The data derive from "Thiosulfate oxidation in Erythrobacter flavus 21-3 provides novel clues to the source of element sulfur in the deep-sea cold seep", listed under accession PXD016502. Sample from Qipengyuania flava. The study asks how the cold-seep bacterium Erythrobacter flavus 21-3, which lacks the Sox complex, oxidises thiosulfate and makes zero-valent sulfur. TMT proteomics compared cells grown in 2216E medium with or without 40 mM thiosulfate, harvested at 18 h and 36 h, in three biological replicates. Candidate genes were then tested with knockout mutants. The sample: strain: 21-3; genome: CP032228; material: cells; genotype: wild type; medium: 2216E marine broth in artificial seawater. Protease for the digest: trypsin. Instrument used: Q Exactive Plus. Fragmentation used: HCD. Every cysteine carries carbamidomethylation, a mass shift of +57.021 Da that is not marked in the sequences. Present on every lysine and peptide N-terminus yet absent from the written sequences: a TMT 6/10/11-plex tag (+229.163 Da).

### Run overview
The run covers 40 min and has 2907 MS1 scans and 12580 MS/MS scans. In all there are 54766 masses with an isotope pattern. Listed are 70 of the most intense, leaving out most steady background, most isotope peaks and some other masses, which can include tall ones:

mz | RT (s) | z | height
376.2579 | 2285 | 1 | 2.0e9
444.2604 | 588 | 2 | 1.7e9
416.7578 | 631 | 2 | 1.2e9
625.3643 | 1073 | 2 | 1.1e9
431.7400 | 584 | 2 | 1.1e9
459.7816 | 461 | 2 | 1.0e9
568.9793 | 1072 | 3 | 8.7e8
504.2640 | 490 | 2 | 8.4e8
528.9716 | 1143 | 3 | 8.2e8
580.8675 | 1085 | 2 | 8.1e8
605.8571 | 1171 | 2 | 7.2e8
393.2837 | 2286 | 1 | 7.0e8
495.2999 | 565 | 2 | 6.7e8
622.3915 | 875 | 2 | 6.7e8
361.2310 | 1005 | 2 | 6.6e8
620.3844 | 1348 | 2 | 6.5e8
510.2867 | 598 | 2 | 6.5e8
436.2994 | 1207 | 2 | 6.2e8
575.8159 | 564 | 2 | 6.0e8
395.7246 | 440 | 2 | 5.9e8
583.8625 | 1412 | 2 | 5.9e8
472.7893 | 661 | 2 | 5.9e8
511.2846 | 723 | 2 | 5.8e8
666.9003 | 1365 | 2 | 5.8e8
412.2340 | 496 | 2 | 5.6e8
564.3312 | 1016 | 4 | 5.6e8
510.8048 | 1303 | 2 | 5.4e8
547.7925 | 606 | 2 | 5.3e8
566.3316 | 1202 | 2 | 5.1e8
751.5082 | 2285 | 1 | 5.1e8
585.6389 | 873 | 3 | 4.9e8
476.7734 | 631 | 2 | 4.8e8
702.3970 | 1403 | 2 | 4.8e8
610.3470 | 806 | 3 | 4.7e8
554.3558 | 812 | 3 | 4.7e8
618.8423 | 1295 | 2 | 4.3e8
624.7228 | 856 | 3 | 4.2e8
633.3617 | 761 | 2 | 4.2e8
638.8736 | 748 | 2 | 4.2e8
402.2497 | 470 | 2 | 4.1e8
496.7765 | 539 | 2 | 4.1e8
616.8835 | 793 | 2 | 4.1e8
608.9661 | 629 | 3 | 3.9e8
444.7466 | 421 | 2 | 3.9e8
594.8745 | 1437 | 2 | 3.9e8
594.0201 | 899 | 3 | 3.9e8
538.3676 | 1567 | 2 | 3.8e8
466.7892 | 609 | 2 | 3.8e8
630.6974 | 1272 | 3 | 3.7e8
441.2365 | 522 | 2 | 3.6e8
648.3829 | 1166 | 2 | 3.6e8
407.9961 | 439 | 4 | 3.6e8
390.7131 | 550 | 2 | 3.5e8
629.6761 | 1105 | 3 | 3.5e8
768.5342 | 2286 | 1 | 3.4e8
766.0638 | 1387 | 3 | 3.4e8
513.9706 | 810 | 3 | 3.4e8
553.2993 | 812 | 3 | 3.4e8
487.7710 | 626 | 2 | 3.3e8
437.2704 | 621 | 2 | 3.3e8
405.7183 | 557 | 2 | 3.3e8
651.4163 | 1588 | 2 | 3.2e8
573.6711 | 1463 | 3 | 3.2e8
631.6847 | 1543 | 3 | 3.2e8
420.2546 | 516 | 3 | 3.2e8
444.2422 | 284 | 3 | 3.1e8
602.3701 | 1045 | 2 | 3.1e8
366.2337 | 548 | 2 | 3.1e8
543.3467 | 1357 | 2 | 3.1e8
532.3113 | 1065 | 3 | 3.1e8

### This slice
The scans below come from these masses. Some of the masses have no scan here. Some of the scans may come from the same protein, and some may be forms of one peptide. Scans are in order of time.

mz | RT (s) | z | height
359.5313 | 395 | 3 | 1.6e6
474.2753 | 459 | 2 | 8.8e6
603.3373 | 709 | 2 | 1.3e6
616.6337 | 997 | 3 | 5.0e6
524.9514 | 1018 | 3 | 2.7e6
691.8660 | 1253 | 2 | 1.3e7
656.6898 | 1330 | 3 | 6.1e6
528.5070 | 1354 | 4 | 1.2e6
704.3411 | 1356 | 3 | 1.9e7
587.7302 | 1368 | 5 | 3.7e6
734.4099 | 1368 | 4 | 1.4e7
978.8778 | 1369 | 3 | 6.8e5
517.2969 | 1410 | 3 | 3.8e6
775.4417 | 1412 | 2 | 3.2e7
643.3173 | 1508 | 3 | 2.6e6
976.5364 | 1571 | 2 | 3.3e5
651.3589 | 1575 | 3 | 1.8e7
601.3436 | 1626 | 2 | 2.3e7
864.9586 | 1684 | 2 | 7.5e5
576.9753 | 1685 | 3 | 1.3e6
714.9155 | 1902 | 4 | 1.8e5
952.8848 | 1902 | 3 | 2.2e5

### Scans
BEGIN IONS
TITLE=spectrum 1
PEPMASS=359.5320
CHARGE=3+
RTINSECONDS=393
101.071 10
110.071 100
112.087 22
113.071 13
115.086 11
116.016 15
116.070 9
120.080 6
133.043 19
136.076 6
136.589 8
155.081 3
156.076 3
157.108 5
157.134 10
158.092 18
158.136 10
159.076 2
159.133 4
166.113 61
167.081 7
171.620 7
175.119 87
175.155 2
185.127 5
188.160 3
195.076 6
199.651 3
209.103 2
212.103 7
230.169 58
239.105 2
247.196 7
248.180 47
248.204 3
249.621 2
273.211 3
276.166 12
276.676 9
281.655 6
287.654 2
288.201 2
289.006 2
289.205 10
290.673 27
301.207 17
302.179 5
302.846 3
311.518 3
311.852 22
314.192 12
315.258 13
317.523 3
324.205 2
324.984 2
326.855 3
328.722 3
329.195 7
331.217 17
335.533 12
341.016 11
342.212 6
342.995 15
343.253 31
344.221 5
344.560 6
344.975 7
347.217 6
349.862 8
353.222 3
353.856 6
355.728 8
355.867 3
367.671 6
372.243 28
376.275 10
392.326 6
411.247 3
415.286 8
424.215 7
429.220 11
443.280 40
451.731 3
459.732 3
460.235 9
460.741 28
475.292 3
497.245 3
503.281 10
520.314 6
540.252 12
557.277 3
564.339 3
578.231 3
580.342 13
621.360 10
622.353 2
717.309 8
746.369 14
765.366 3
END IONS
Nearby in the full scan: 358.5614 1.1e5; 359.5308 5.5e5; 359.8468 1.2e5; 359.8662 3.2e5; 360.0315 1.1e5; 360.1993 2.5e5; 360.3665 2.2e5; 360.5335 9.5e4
Proposed sequence: AMAQDRR
Conf.: 0.85
Next best: something else (0.15)
Peaks accounted for: 101.071: Q immonium | 112.087: R-NH3 immonium | 157.108: y1-H2O | 158.092: y1-NH3 | 166.113: y2²⁺ | 175.119: y1 | 230.169: intact tag | 273.211: a1 | 287.654: y4²⁺ | 301.207: b1 | 314.192: y2-NH3 | 331.217: y2 | 353.856: prec-NH3³⁺ | 429.220: y3-NH3 | 451.731: b6²⁺ | 475.292: a3 | 503.281: b3 | 557.277: y4-NH3 | 746.369: b5

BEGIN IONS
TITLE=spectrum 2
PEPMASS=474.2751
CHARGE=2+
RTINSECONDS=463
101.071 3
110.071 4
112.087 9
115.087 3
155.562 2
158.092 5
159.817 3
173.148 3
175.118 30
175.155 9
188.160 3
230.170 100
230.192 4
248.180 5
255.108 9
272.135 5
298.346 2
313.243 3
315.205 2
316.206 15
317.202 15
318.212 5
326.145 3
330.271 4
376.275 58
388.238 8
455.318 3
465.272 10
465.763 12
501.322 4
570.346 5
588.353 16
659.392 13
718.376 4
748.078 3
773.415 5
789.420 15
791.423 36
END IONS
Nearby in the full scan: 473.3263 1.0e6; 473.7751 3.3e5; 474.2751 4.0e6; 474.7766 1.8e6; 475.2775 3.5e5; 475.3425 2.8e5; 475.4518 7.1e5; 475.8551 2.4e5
Proposed sequence: SALSANR
Conf.: 0.95
Peaks accounted for: 112.087: R-NH3 immonium | 158.092: y1-NH3 | 175.118: y1 | 230.170: intact tag | 272.135: y2-NH3 | 317.202: b1 | 388.238: b2 | 465.272: prec-H2O²⁺ | 465.763: prec-NH3²⁺ | 501.322: b3 | 570.346: b4-H2O | 588.353: b4 | 659.392: b5

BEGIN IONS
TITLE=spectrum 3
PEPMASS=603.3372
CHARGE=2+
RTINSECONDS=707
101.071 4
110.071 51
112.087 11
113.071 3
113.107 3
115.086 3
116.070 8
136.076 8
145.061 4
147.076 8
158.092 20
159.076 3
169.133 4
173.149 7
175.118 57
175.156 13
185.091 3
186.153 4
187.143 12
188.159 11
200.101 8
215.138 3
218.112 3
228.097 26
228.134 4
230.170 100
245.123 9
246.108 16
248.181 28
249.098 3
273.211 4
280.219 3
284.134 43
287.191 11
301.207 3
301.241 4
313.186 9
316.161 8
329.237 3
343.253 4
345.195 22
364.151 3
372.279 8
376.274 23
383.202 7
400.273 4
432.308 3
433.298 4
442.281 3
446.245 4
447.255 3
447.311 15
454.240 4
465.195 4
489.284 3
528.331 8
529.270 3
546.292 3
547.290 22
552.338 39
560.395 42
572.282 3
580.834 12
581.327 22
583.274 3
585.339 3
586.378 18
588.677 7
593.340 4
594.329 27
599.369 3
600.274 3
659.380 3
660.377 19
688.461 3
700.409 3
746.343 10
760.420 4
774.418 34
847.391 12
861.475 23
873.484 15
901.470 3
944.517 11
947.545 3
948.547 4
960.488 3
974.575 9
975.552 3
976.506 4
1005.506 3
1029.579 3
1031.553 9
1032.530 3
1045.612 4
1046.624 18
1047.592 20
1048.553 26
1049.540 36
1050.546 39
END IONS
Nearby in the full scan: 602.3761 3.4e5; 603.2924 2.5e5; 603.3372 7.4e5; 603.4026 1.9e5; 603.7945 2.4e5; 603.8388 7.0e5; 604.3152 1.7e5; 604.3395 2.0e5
Proposed sequence: DTTINVASR
Conf.: 0.99
Peaks accounted for: 112.087: R-NH3 immonium | 158.092: y1-NH3 | 175.118: y1 | 230.170: intact tag | 245.123: y2-NH3 | 316.161: y3-NH3 | 345.195: b1 | 446.245: b2 | 529.270: y5-NH3 | 546.292: y5 | 547.290: b3 | 594.329: prec-H2O²⁺ | 659.380: y6 | 660.377: b4 | 760.420: y7 | 774.418: b5 | 861.475: y8 | 873.484: b6 | 944.517: b7 | 1031.553: b8

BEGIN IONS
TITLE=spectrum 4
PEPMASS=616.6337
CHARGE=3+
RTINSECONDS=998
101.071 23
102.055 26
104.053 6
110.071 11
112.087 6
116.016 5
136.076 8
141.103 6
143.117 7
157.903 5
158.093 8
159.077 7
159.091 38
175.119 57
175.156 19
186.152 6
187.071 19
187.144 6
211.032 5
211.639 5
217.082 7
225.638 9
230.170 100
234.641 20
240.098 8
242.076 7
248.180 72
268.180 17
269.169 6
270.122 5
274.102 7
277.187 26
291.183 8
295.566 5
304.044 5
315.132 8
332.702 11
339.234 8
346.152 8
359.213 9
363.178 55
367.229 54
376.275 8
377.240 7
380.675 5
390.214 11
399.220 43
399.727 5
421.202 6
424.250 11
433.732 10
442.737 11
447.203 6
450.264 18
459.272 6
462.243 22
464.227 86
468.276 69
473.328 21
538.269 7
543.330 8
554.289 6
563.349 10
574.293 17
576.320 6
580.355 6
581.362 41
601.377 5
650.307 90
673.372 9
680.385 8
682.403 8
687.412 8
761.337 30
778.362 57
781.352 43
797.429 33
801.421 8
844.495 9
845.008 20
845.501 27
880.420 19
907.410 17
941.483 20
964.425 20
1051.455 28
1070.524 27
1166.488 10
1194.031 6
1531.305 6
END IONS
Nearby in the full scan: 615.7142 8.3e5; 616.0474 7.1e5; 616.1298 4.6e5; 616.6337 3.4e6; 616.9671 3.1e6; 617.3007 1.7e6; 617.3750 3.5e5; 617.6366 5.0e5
Proposed sequence: HTLTDSGEQWTGMR
Conf.: 0.99
Peaks accounted for: 101.071: Q immonium | 102.055: E immonium | 104.053: M immonium | 110.071: H immonium | 112.087: R-NH3 immonium | 158.093: y1-NH3 | 159.077: int(TG) | 159.091: W immonium | 175.119: y1 | 187.071: int(GE) | 217.082: int(TD) | 225.638: b2-H2O²⁺ | 230.170: intact tag | 234.641: b2²⁺ | 274.102: int(SGE) | 291.183: b3²⁺ | 315.132: int(GEQ) | 332.702: b4-H2O²⁺ | 339.234: a1 | 346.152: y3-NH3 | 363.178: y3 | 367.229: b1 | 380.675: y6-H2O²⁺ | 390.214: b5-H2O²⁺ | 399.220: b5²⁺ | 433.732: b6-H2O²⁺ | 442.737: b6²⁺ | 447.203: y4-NH3 | 450.264: b2-H2O | 462.243: b7-H2O²⁺ | 464.227: y4 | 468.276: b2 | 563.349: b3-H2O | 581.362: b3 | 650.307: y5 | 682.403: b4 | 761.337: y6-NH3 | 778.362: y6 | 797.429: b5 | 907.410: y7 | 941.483: b7 | 964.425: y8 | 1051.455: y9 | 1070.524: b8 | 1166.488: y10
Likely also present: SYGEDVPAQVGEVNR, 3+, precursor 616.98. Ions: 574.293: y5 | 781.352: b5 | 801.421: y7 | 880.420: b6

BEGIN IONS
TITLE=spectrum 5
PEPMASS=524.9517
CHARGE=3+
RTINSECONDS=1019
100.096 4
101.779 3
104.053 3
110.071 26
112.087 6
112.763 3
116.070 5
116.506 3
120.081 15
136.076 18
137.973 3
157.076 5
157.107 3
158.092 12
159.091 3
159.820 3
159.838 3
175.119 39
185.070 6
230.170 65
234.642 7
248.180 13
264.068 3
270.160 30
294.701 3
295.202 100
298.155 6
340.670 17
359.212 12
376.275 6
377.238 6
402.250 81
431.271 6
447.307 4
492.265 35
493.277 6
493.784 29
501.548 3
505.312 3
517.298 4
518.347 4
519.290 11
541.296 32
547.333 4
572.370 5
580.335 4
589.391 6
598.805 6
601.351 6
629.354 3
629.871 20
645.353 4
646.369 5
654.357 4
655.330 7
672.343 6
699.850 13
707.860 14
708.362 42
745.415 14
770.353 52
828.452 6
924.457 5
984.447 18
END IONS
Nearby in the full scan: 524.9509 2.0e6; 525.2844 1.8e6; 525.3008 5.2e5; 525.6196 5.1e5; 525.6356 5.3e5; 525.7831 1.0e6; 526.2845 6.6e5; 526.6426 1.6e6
Proposed sequence: FDYDVDKGR
Conf.: 0.99
Peaks accounted for: 112.087: R-NH3 immonium | 120.081: F immonium | 136.076: Y immonium | 157.107: y1-H2O | 158.092: y1-NH3 | 175.119: y1 | 230.170: intact tag | 295.202: y3²⁺ | 377.238: b1 | 402.250: y5²⁺ | 492.265: b2 | 541.296: y7²⁺ | 572.370: y3-NH3 | 589.391: y3 | 598.805: y8²⁺ | 655.330: b3 | 770.353: b4 | 984.447: b6

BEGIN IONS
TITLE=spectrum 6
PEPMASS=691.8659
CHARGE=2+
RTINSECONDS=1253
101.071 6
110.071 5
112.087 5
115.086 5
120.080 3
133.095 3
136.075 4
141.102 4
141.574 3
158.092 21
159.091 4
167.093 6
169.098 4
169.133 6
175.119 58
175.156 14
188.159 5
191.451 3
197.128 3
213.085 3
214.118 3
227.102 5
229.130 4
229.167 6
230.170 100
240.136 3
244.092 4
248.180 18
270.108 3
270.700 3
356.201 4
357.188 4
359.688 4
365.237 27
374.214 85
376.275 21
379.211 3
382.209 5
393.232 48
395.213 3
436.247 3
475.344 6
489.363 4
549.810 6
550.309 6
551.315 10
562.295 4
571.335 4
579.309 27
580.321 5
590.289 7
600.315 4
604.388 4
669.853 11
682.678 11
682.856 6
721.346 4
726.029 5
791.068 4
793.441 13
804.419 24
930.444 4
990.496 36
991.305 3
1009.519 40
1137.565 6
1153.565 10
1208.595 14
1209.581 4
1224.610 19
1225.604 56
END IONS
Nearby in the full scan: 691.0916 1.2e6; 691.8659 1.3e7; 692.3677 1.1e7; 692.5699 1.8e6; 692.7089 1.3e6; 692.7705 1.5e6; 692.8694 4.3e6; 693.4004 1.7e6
Proposed sequence: YWLTTDQAR
Conf.: 0.99
Peaks accounted for: 101.071: Q immonium | 112.087: R-NH3 immonium | 136.075: Y immonium | 158.092: y1-NH3 | 159.091: W immonium | 175.119: y1 | 229.130: y2-NH3 | 230.170: intact tag | 244.092: int(DQ) | 356.201: y3-H2O | 357.188: y3-NH3 | 365.237: a1 | 374.214: y3 | 393.232: b1 | 551.315: a2 | 579.309: b2 | 590.289: y5 | 682.856: prec-H2O²⁺ | 793.441: b4 | 804.419: y7 | 990.496: y8 | 1009.519: b6 | 1137.565: b7 | 1208.595: b8

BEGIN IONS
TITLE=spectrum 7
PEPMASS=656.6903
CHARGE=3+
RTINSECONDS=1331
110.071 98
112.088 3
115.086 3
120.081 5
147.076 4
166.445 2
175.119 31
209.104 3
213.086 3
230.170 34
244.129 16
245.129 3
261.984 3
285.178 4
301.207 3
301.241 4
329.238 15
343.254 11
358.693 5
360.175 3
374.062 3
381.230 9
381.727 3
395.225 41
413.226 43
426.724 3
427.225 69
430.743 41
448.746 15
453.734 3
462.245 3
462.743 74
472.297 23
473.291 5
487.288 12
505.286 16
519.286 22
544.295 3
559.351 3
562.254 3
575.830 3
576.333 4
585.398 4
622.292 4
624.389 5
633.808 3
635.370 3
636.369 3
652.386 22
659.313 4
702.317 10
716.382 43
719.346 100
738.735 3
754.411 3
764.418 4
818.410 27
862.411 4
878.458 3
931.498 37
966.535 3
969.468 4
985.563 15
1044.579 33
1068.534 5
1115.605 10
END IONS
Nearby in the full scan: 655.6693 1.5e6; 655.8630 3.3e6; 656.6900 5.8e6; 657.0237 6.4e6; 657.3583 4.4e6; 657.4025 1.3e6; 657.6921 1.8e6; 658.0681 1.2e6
Proposed sequence: LEPM[Oxidation]HAILVPGGFGER
Conf.: 0.99
Peaks accounted for: 110.071: H immonium | 112.088: R-NH3 immonium | 120.081: F immonium | 175.119: y1 | 209.104: int(HA) | 230.170: intact tag | 343.254: b1 | 360.175: y7²⁺ | 427.225: b5²⁺ | 453.734: b6-H2O²⁺ | 462.743: b6²⁺ | 472.297: b2 | 519.286: b7²⁺ | 575.830: b8²⁺ | 576.333: b8²⁺ iso1 | 622.292: y6 | 652.386: b4-CH4SO | 702.317: y7-NH3 | 716.382: b4 | 719.346: y7 | 818.410: y8 | 931.498: y9 | 1044.579: y10 | 1115.605: y11

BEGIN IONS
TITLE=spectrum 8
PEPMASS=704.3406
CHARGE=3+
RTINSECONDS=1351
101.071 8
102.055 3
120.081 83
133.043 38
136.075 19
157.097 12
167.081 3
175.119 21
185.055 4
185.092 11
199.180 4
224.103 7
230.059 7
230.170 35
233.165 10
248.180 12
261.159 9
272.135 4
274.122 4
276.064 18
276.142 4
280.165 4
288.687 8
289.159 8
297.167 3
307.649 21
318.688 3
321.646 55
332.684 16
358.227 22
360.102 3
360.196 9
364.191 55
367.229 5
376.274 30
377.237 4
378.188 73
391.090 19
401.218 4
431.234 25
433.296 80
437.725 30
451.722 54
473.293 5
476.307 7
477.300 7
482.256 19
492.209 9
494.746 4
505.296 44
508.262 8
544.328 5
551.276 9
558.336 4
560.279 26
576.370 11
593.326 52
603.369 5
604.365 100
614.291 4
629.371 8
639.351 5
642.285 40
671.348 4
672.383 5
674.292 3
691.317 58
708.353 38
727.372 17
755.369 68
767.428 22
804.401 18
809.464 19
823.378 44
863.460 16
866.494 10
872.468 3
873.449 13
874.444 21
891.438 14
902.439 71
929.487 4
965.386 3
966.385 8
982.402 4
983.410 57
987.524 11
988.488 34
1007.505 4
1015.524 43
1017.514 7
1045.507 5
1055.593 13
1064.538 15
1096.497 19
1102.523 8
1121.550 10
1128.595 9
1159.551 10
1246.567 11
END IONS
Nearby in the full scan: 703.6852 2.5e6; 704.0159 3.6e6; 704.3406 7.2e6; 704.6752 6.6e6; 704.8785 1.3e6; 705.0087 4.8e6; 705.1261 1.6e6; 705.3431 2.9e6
Proposed sequence: HDCIFLICDDCGK
Conf.: 0.99
Peaks accounted for: 120.081: F immonium | 133.043: C(cam) immonium | 230.170: intact tag | 233.165: int(IF-CO) | 261.159: int(IF) | 274.122: int(CI) | 276.064: int(DC) | 297.167: y3²⁺ | 321.646: b3²⁺ | 367.229: b1 | 376.274: y1 | 378.188: b4²⁺ | 391.090: int(CDD) | 433.296: y2 | 451.722: b5²⁺ | 482.256: b2 | 492.209: y6²⁺ | 508.262: b6²⁺ | 593.326: y3 | 614.291: a3 | 642.285: b3 | 708.353: y4 | 727.372: a4 | 755.369: b4 | 823.378: y5 | 874.444: a5 | 902.439: b5 | 966.385: y6-NH3 | 983.410: y6 | 987.524: a6 | 1015.524: b6 | 1096.497: y7 | 1128.595: b7

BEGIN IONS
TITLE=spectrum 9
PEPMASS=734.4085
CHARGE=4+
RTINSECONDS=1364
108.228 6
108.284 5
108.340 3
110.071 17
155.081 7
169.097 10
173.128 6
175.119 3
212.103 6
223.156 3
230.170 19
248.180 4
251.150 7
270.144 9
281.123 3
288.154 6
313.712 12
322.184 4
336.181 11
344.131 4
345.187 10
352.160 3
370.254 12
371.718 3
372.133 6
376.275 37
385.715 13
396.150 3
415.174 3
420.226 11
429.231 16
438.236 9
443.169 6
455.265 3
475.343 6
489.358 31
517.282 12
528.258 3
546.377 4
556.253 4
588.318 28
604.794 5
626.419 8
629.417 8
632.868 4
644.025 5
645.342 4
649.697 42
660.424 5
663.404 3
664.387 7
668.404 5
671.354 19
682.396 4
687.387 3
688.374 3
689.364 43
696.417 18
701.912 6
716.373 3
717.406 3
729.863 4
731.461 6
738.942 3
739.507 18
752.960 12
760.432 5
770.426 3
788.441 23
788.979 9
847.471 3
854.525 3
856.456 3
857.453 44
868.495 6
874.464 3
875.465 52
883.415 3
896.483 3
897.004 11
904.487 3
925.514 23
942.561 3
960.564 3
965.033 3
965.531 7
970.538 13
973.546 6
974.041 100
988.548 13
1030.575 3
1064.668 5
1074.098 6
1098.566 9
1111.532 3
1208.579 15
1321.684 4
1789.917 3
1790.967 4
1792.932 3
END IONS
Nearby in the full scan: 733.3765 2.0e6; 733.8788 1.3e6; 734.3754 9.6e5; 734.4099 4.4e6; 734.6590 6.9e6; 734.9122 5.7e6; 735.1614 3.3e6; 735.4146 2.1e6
Proposed sequence: TGEATVSLPGGCAIGNRPIDLHLK
Conf.: 0.99
Peaks accounted for: 110.071: H immonium | 155.081: int(PG) | 212.103: int(PGG) | 223.156: int(LH-CO) | 230.170: intact tag | 251.150: int(LH) | 270.144: int(TVS-H2O) | 288.154: int(TVS) | 313.712: y3²⁺ | 370.254: y4²⁺ | 372.133: int(PGGC) | 376.275: y1 | 443.169: int(PGGCA) | 489.358: y2 | 517.282: b3 | 556.253: int(PGGCAI) | 588.318: b4 | 626.419: y3 | 649.697: y16³⁺ | 671.354: b5-H2O | 687.387: y17³⁺ | 689.364: b5 | 696.417: y10²⁺ | 739.507: y4 | 752.960: y11²⁺ | 770.426: b6-H2O | 788.441: b6 | 847.471: a7 | 854.525: y5 | 857.453: b7-H2O | 868.495: y13²⁺ | 875.465: b7 | 897.004: y14²⁺ | 925.514: y15²⁺ | 965.033: y16-H2O²⁺ | 965.531: y16-NH3²⁺ | 970.538: b8-H2O | 974.041: y16²⁺ | 988.548: b8 | 1030.575: y17²⁺ | 1064.668: y7 | 1074.098: y18²⁺ | 1098.566: b20²⁺

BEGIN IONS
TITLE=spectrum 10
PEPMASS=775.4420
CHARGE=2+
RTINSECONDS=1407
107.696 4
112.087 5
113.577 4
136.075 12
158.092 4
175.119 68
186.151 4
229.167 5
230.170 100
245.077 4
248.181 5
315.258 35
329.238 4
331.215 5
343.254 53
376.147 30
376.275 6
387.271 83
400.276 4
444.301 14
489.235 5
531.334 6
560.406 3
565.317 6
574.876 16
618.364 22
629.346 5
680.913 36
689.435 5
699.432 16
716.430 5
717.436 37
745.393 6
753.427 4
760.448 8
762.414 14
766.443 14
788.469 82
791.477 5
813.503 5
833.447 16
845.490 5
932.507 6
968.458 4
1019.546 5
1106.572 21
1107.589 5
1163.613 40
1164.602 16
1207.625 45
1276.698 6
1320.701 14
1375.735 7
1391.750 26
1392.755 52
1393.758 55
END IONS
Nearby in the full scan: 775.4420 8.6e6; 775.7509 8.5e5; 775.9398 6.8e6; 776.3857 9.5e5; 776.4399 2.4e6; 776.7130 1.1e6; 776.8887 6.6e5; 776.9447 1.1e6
Proposed sequence: ITSSVAPYDLVR
Conf.: 0.99
Peaks accounted for: 112.087: R-NH3 immonium | 136.075: Y immonium | 158.092: y1-NH3 | 175.119: y1 | 230.170: intact tag | 315.258: a1 | 343.254: b1 | 376.147: int(PYD) | 387.271: y3 | 444.301: b2 | 489.235: int(PYDL) | 531.334: b3 | 618.364: b4 | 689.435: a5 | 699.432: b5-H2O | 717.436: b5 | 745.393: y6-NH3 | 762.414: y6 | 766.443: prec-H2O²⁺ | 788.469: b6 | 833.447: y7 | 932.507: y8 | 1019.546: y9 | 1106.572: y10 | 1163.613: b9 | 1207.625: y11 | 1276.698: b10

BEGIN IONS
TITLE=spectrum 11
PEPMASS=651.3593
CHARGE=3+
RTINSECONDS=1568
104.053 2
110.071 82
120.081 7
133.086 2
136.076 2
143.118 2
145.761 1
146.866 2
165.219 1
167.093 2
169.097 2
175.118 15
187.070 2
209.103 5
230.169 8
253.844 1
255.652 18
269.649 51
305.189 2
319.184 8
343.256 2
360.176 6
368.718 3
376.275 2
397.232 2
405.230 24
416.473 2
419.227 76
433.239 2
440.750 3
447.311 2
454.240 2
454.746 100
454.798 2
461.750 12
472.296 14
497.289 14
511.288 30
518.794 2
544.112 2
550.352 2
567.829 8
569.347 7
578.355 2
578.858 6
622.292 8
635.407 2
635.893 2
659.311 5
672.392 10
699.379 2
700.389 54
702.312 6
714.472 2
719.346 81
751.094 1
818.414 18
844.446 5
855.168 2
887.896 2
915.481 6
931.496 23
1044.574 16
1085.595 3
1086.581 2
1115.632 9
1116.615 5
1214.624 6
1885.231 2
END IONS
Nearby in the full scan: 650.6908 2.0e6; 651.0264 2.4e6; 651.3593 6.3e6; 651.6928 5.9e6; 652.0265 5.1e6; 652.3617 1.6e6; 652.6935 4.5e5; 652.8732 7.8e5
Compared with scan 7, this peptide measures about 15.99 Da lighter. The peaks in common include that scan's b2, y1, y6, y7, y7²⁺, y8, y9 and y10. Moved by the same mass, divided by the ion's charge: that scan's b4 to 700.389, b5²⁺ to 419.227, b6²⁺ to 454.746, b7²⁺ to 511.288, b8²⁺ to 567.829.
Proposed sequence: LEPMHAILVPGGFGER
Conf.: 0.99
Peaks accounted for: 104.053: M immonium | 110.071: H immonium | 120.081: F immonium | 175.118: y1 | 187.070: int(GE) | 209.103: int(HA) | 230.169: intact tag | 343.256: b1 | 360.176: y7²⁺ | 419.227: b5²⁺ | 454.746: b6²⁺ | 472.296: b2 | 511.288: b7²⁺ | 567.829: b8²⁺ | 569.347: b3 | 622.292: y6 | 672.392: a4 | 700.389: b4 | 702.312: y7-NH3 | 719.346: y7 | 818.414: y8 | 931.496: y9 | 1044.574: y10

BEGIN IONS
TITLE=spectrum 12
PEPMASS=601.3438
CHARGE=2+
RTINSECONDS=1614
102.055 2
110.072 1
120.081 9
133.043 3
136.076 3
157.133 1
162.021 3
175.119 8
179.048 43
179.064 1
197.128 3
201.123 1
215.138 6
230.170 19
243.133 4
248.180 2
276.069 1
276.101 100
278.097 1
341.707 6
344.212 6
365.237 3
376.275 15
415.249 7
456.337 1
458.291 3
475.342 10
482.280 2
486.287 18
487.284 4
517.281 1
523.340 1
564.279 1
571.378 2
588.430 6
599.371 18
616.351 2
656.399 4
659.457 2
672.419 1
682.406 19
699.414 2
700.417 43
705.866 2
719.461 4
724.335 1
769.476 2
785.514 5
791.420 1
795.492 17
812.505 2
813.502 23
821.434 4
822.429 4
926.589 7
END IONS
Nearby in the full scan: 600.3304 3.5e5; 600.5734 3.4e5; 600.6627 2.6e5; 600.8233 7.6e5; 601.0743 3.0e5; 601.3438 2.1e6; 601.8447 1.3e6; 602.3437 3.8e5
Proposed sequence: NAALTLIPC
Conf.: 0.99
Peaks accounted for: 133.043: C(cam) immonium | 179.048: y1 | 197.128: int(LT-H2O) | 215.138: int(LT) | 230.170: intact tag | 276.101: y2 | 344.212: b1 | 415.249: b2 | 458.291: a3 | 486.287: b3 | 571.378: a4 | 599.371: b4 | 672.419: a5 | 682.406: b5-H2O | 700.417: b5 | 795.492: b6-H2O | 813.502: b6 | 926.589: b7

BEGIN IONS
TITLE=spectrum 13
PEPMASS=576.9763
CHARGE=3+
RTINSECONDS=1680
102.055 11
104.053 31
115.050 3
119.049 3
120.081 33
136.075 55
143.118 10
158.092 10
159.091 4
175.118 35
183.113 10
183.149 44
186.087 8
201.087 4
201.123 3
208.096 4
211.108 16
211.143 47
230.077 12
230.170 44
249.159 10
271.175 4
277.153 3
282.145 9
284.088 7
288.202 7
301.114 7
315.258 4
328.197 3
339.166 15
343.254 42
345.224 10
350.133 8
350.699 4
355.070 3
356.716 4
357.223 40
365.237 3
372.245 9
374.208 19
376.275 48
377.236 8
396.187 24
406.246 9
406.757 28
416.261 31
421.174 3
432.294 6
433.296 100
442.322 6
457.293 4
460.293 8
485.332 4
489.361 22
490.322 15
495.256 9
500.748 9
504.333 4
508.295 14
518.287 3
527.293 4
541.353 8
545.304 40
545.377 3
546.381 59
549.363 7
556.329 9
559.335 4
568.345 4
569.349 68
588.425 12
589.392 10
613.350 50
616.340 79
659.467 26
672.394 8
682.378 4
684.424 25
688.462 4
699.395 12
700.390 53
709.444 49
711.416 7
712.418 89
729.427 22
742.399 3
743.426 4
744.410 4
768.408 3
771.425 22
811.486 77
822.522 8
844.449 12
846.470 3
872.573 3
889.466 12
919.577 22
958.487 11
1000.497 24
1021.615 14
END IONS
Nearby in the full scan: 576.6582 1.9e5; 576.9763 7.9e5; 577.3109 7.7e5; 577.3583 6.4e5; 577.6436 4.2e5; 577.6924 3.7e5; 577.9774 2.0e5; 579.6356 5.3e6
Proposed sequence: LPEMANDLAEAGIR
Conf.: 0.99
Peaks accounted for: 102.055: E immonium | 104.053: M immonium | 158.092: y1-NH3 | 175.118: y1 | 230.170: intact tag | 271.175: y2-NH3 | 288.202: y2 | 301.114: int(AND) | 315.258: a1 | 328.197: y3-NH3 | 343.254: b1 | 345.224: y3 | 416.261: y4 | 527.293: y5-H2O | 541.353: a3 | 545.304: y5 | 569.349: b3 | 616.340: y6 | 672.394: a4 | 682.378: b4-H2O | 700.390: b4 | 711.416: y7-H2O | 729.427: y7 | 743.426: a5 | 771.425: b5 | 844.449: y8 | 958.487: y9 | 1000.497: b7

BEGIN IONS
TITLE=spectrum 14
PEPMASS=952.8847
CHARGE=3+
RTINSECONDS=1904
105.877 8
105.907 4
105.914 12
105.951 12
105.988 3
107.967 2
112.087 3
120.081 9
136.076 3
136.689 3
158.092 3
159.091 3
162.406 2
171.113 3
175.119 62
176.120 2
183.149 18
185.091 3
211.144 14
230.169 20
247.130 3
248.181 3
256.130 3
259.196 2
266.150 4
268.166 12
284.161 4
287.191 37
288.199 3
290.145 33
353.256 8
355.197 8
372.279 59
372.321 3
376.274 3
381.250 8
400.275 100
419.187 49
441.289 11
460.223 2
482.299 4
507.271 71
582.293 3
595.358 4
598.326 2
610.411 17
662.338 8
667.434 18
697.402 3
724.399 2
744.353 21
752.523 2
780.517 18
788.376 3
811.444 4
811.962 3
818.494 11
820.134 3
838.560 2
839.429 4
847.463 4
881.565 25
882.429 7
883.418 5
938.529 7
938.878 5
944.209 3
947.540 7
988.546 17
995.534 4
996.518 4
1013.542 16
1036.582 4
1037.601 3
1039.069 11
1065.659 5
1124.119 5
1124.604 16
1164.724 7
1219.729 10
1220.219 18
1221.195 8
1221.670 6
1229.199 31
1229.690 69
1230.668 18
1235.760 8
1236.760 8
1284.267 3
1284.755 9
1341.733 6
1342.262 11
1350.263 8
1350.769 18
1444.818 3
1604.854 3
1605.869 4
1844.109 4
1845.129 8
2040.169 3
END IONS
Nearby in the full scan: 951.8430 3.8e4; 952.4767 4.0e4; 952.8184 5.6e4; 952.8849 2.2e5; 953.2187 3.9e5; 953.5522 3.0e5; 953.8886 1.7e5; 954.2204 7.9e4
Proposed sequence: GIPLGITPSVAPLVALDLRPIDEDR
Conf.: 0.99
Peaks accounted for: 112.087: R-NH3 immonium | 158.092: y1-NH3 | 171.113: int(LG) | 175.119: y1 | 183.149: int(IP-CO) | 185.091: int(PS) | 211.144: int(IP) | 230.169: intact tag | 259.196: a1 | 266.150: int(PSV-H2O) | 268.166: int(PLG) | 284.161: int(PSV) | 287.191: b1 | 290.145: y2 | 355.197: int(PSVA) | 372.279: a2 | 381.250: int(IPLG) | 400.275: b2 | 419.187: y3 | 482.299: int(PLGIT) | 507.271: y8²⁺ | 610.411: b4 | 667.434: b5 | 744.353: y6 | 752.523: a6 | 780.517: b6 | 811.444: y14²⁺ | 881.565: b7 | 883.418: y7-NH3 | 988.546: y18²⁺ | 995.534: y8-H2O | 996.518: y8-NH3 | 1013.542: y8 | 1039.069: y19²⁺ | 1065.659: b9 | 1124.119: y21²⁺ | 1164.724: b10 | 1219.729: b22²⁺ | 1229.199: y23²⁺ | 1229.690: y23²⁺ iso1 | 1235.760: b11 | 1236.760: b11 iso1 | 1604.854: y14-NH3 | 1605.869: y14-NH3 iso1 | 1844.109: b17

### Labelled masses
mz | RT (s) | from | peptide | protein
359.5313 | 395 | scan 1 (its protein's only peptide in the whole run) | AMAQDRR | HTH luxR-type domain-containing protein (A0A3T1CLE2) (rests on one peptide)
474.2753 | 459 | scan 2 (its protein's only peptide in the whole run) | SALSANR | hemN (rests on one peptide)
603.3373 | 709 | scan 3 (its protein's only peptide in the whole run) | DTTINVASR | Efflux RND transporter permease subunit (A0A5P6N8T2) (rests on one peptide)
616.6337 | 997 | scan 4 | HTLTDSGEQWTGMR | zur
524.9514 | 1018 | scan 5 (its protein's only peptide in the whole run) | FDYDVDKGR | DUF4136 domain-containing protein (A0A222EYH2) (rests on one peptide)
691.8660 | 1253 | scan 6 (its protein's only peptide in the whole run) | YWLTTDQAR | ppk2 (rests on one peptide)
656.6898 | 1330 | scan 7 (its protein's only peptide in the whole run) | LEPM[Oxidation]HAILVPGGFGER | pyrG (rests on one peptide)
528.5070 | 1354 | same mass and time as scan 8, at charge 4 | HDCIFLICDDCGK | zur
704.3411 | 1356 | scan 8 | HDCIFLICDDCGK | zur
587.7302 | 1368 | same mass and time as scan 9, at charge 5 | TGEATVSLPGGCAIGNRPIDLHLK | murA
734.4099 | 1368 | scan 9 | TGEATVSLPGGCAIGNRPIDLHLK | murA
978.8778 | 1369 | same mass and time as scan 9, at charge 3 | TGEATVSLPGGCAIGNRPIDLHLK | murA
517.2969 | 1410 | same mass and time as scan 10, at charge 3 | ITSSVAPYDLVR | murA
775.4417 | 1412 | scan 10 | ITSSVAPYDLVR | murA
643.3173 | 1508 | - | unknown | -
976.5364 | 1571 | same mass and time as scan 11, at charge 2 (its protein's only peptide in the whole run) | LEPMHAILVPGGFGER | pyrG (rests on one peptide)
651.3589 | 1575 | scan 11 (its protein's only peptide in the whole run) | LEPMHAILVPGGFGER | pyrG (rests on one peptide)
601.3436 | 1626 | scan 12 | NAALTLIPC | murA
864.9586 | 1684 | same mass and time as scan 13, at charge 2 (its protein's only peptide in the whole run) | LPEMANDLAEAGIR | moaA (rests on one peptide)
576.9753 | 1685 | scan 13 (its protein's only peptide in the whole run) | LPEMANDLAEAGIR | moaA (rests on one peptide)
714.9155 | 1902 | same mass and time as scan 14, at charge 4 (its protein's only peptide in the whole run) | GIPLGITPSVAPLVALDLRPIDEDR | Phosphodiesterase (A0A5P6NCF3) (rests on one peptide)
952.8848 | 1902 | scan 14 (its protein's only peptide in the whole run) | GIPLGITPSVAPLVALDLRPIDEDR | Phosphodiesterase (A0A5P6NCF3) (rests on one peptide)

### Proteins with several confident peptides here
- Scans 4 and 8: 2 peptides of Transcriptional repressor (zur, A0A3T1CF98, Qipengyuania flava). These scans cover residues 22-35 and 103-115 of its 155 residues.
- Scans 9, 10 and 12: 3 peptides of UDP-N-acetylglucosamine 1-carboxyvinyltransferase (murA, A0A5P6N974, Qipengyuania flava). These scans cover residues 23-31, 85-96 and 112-135 of its 427 residues.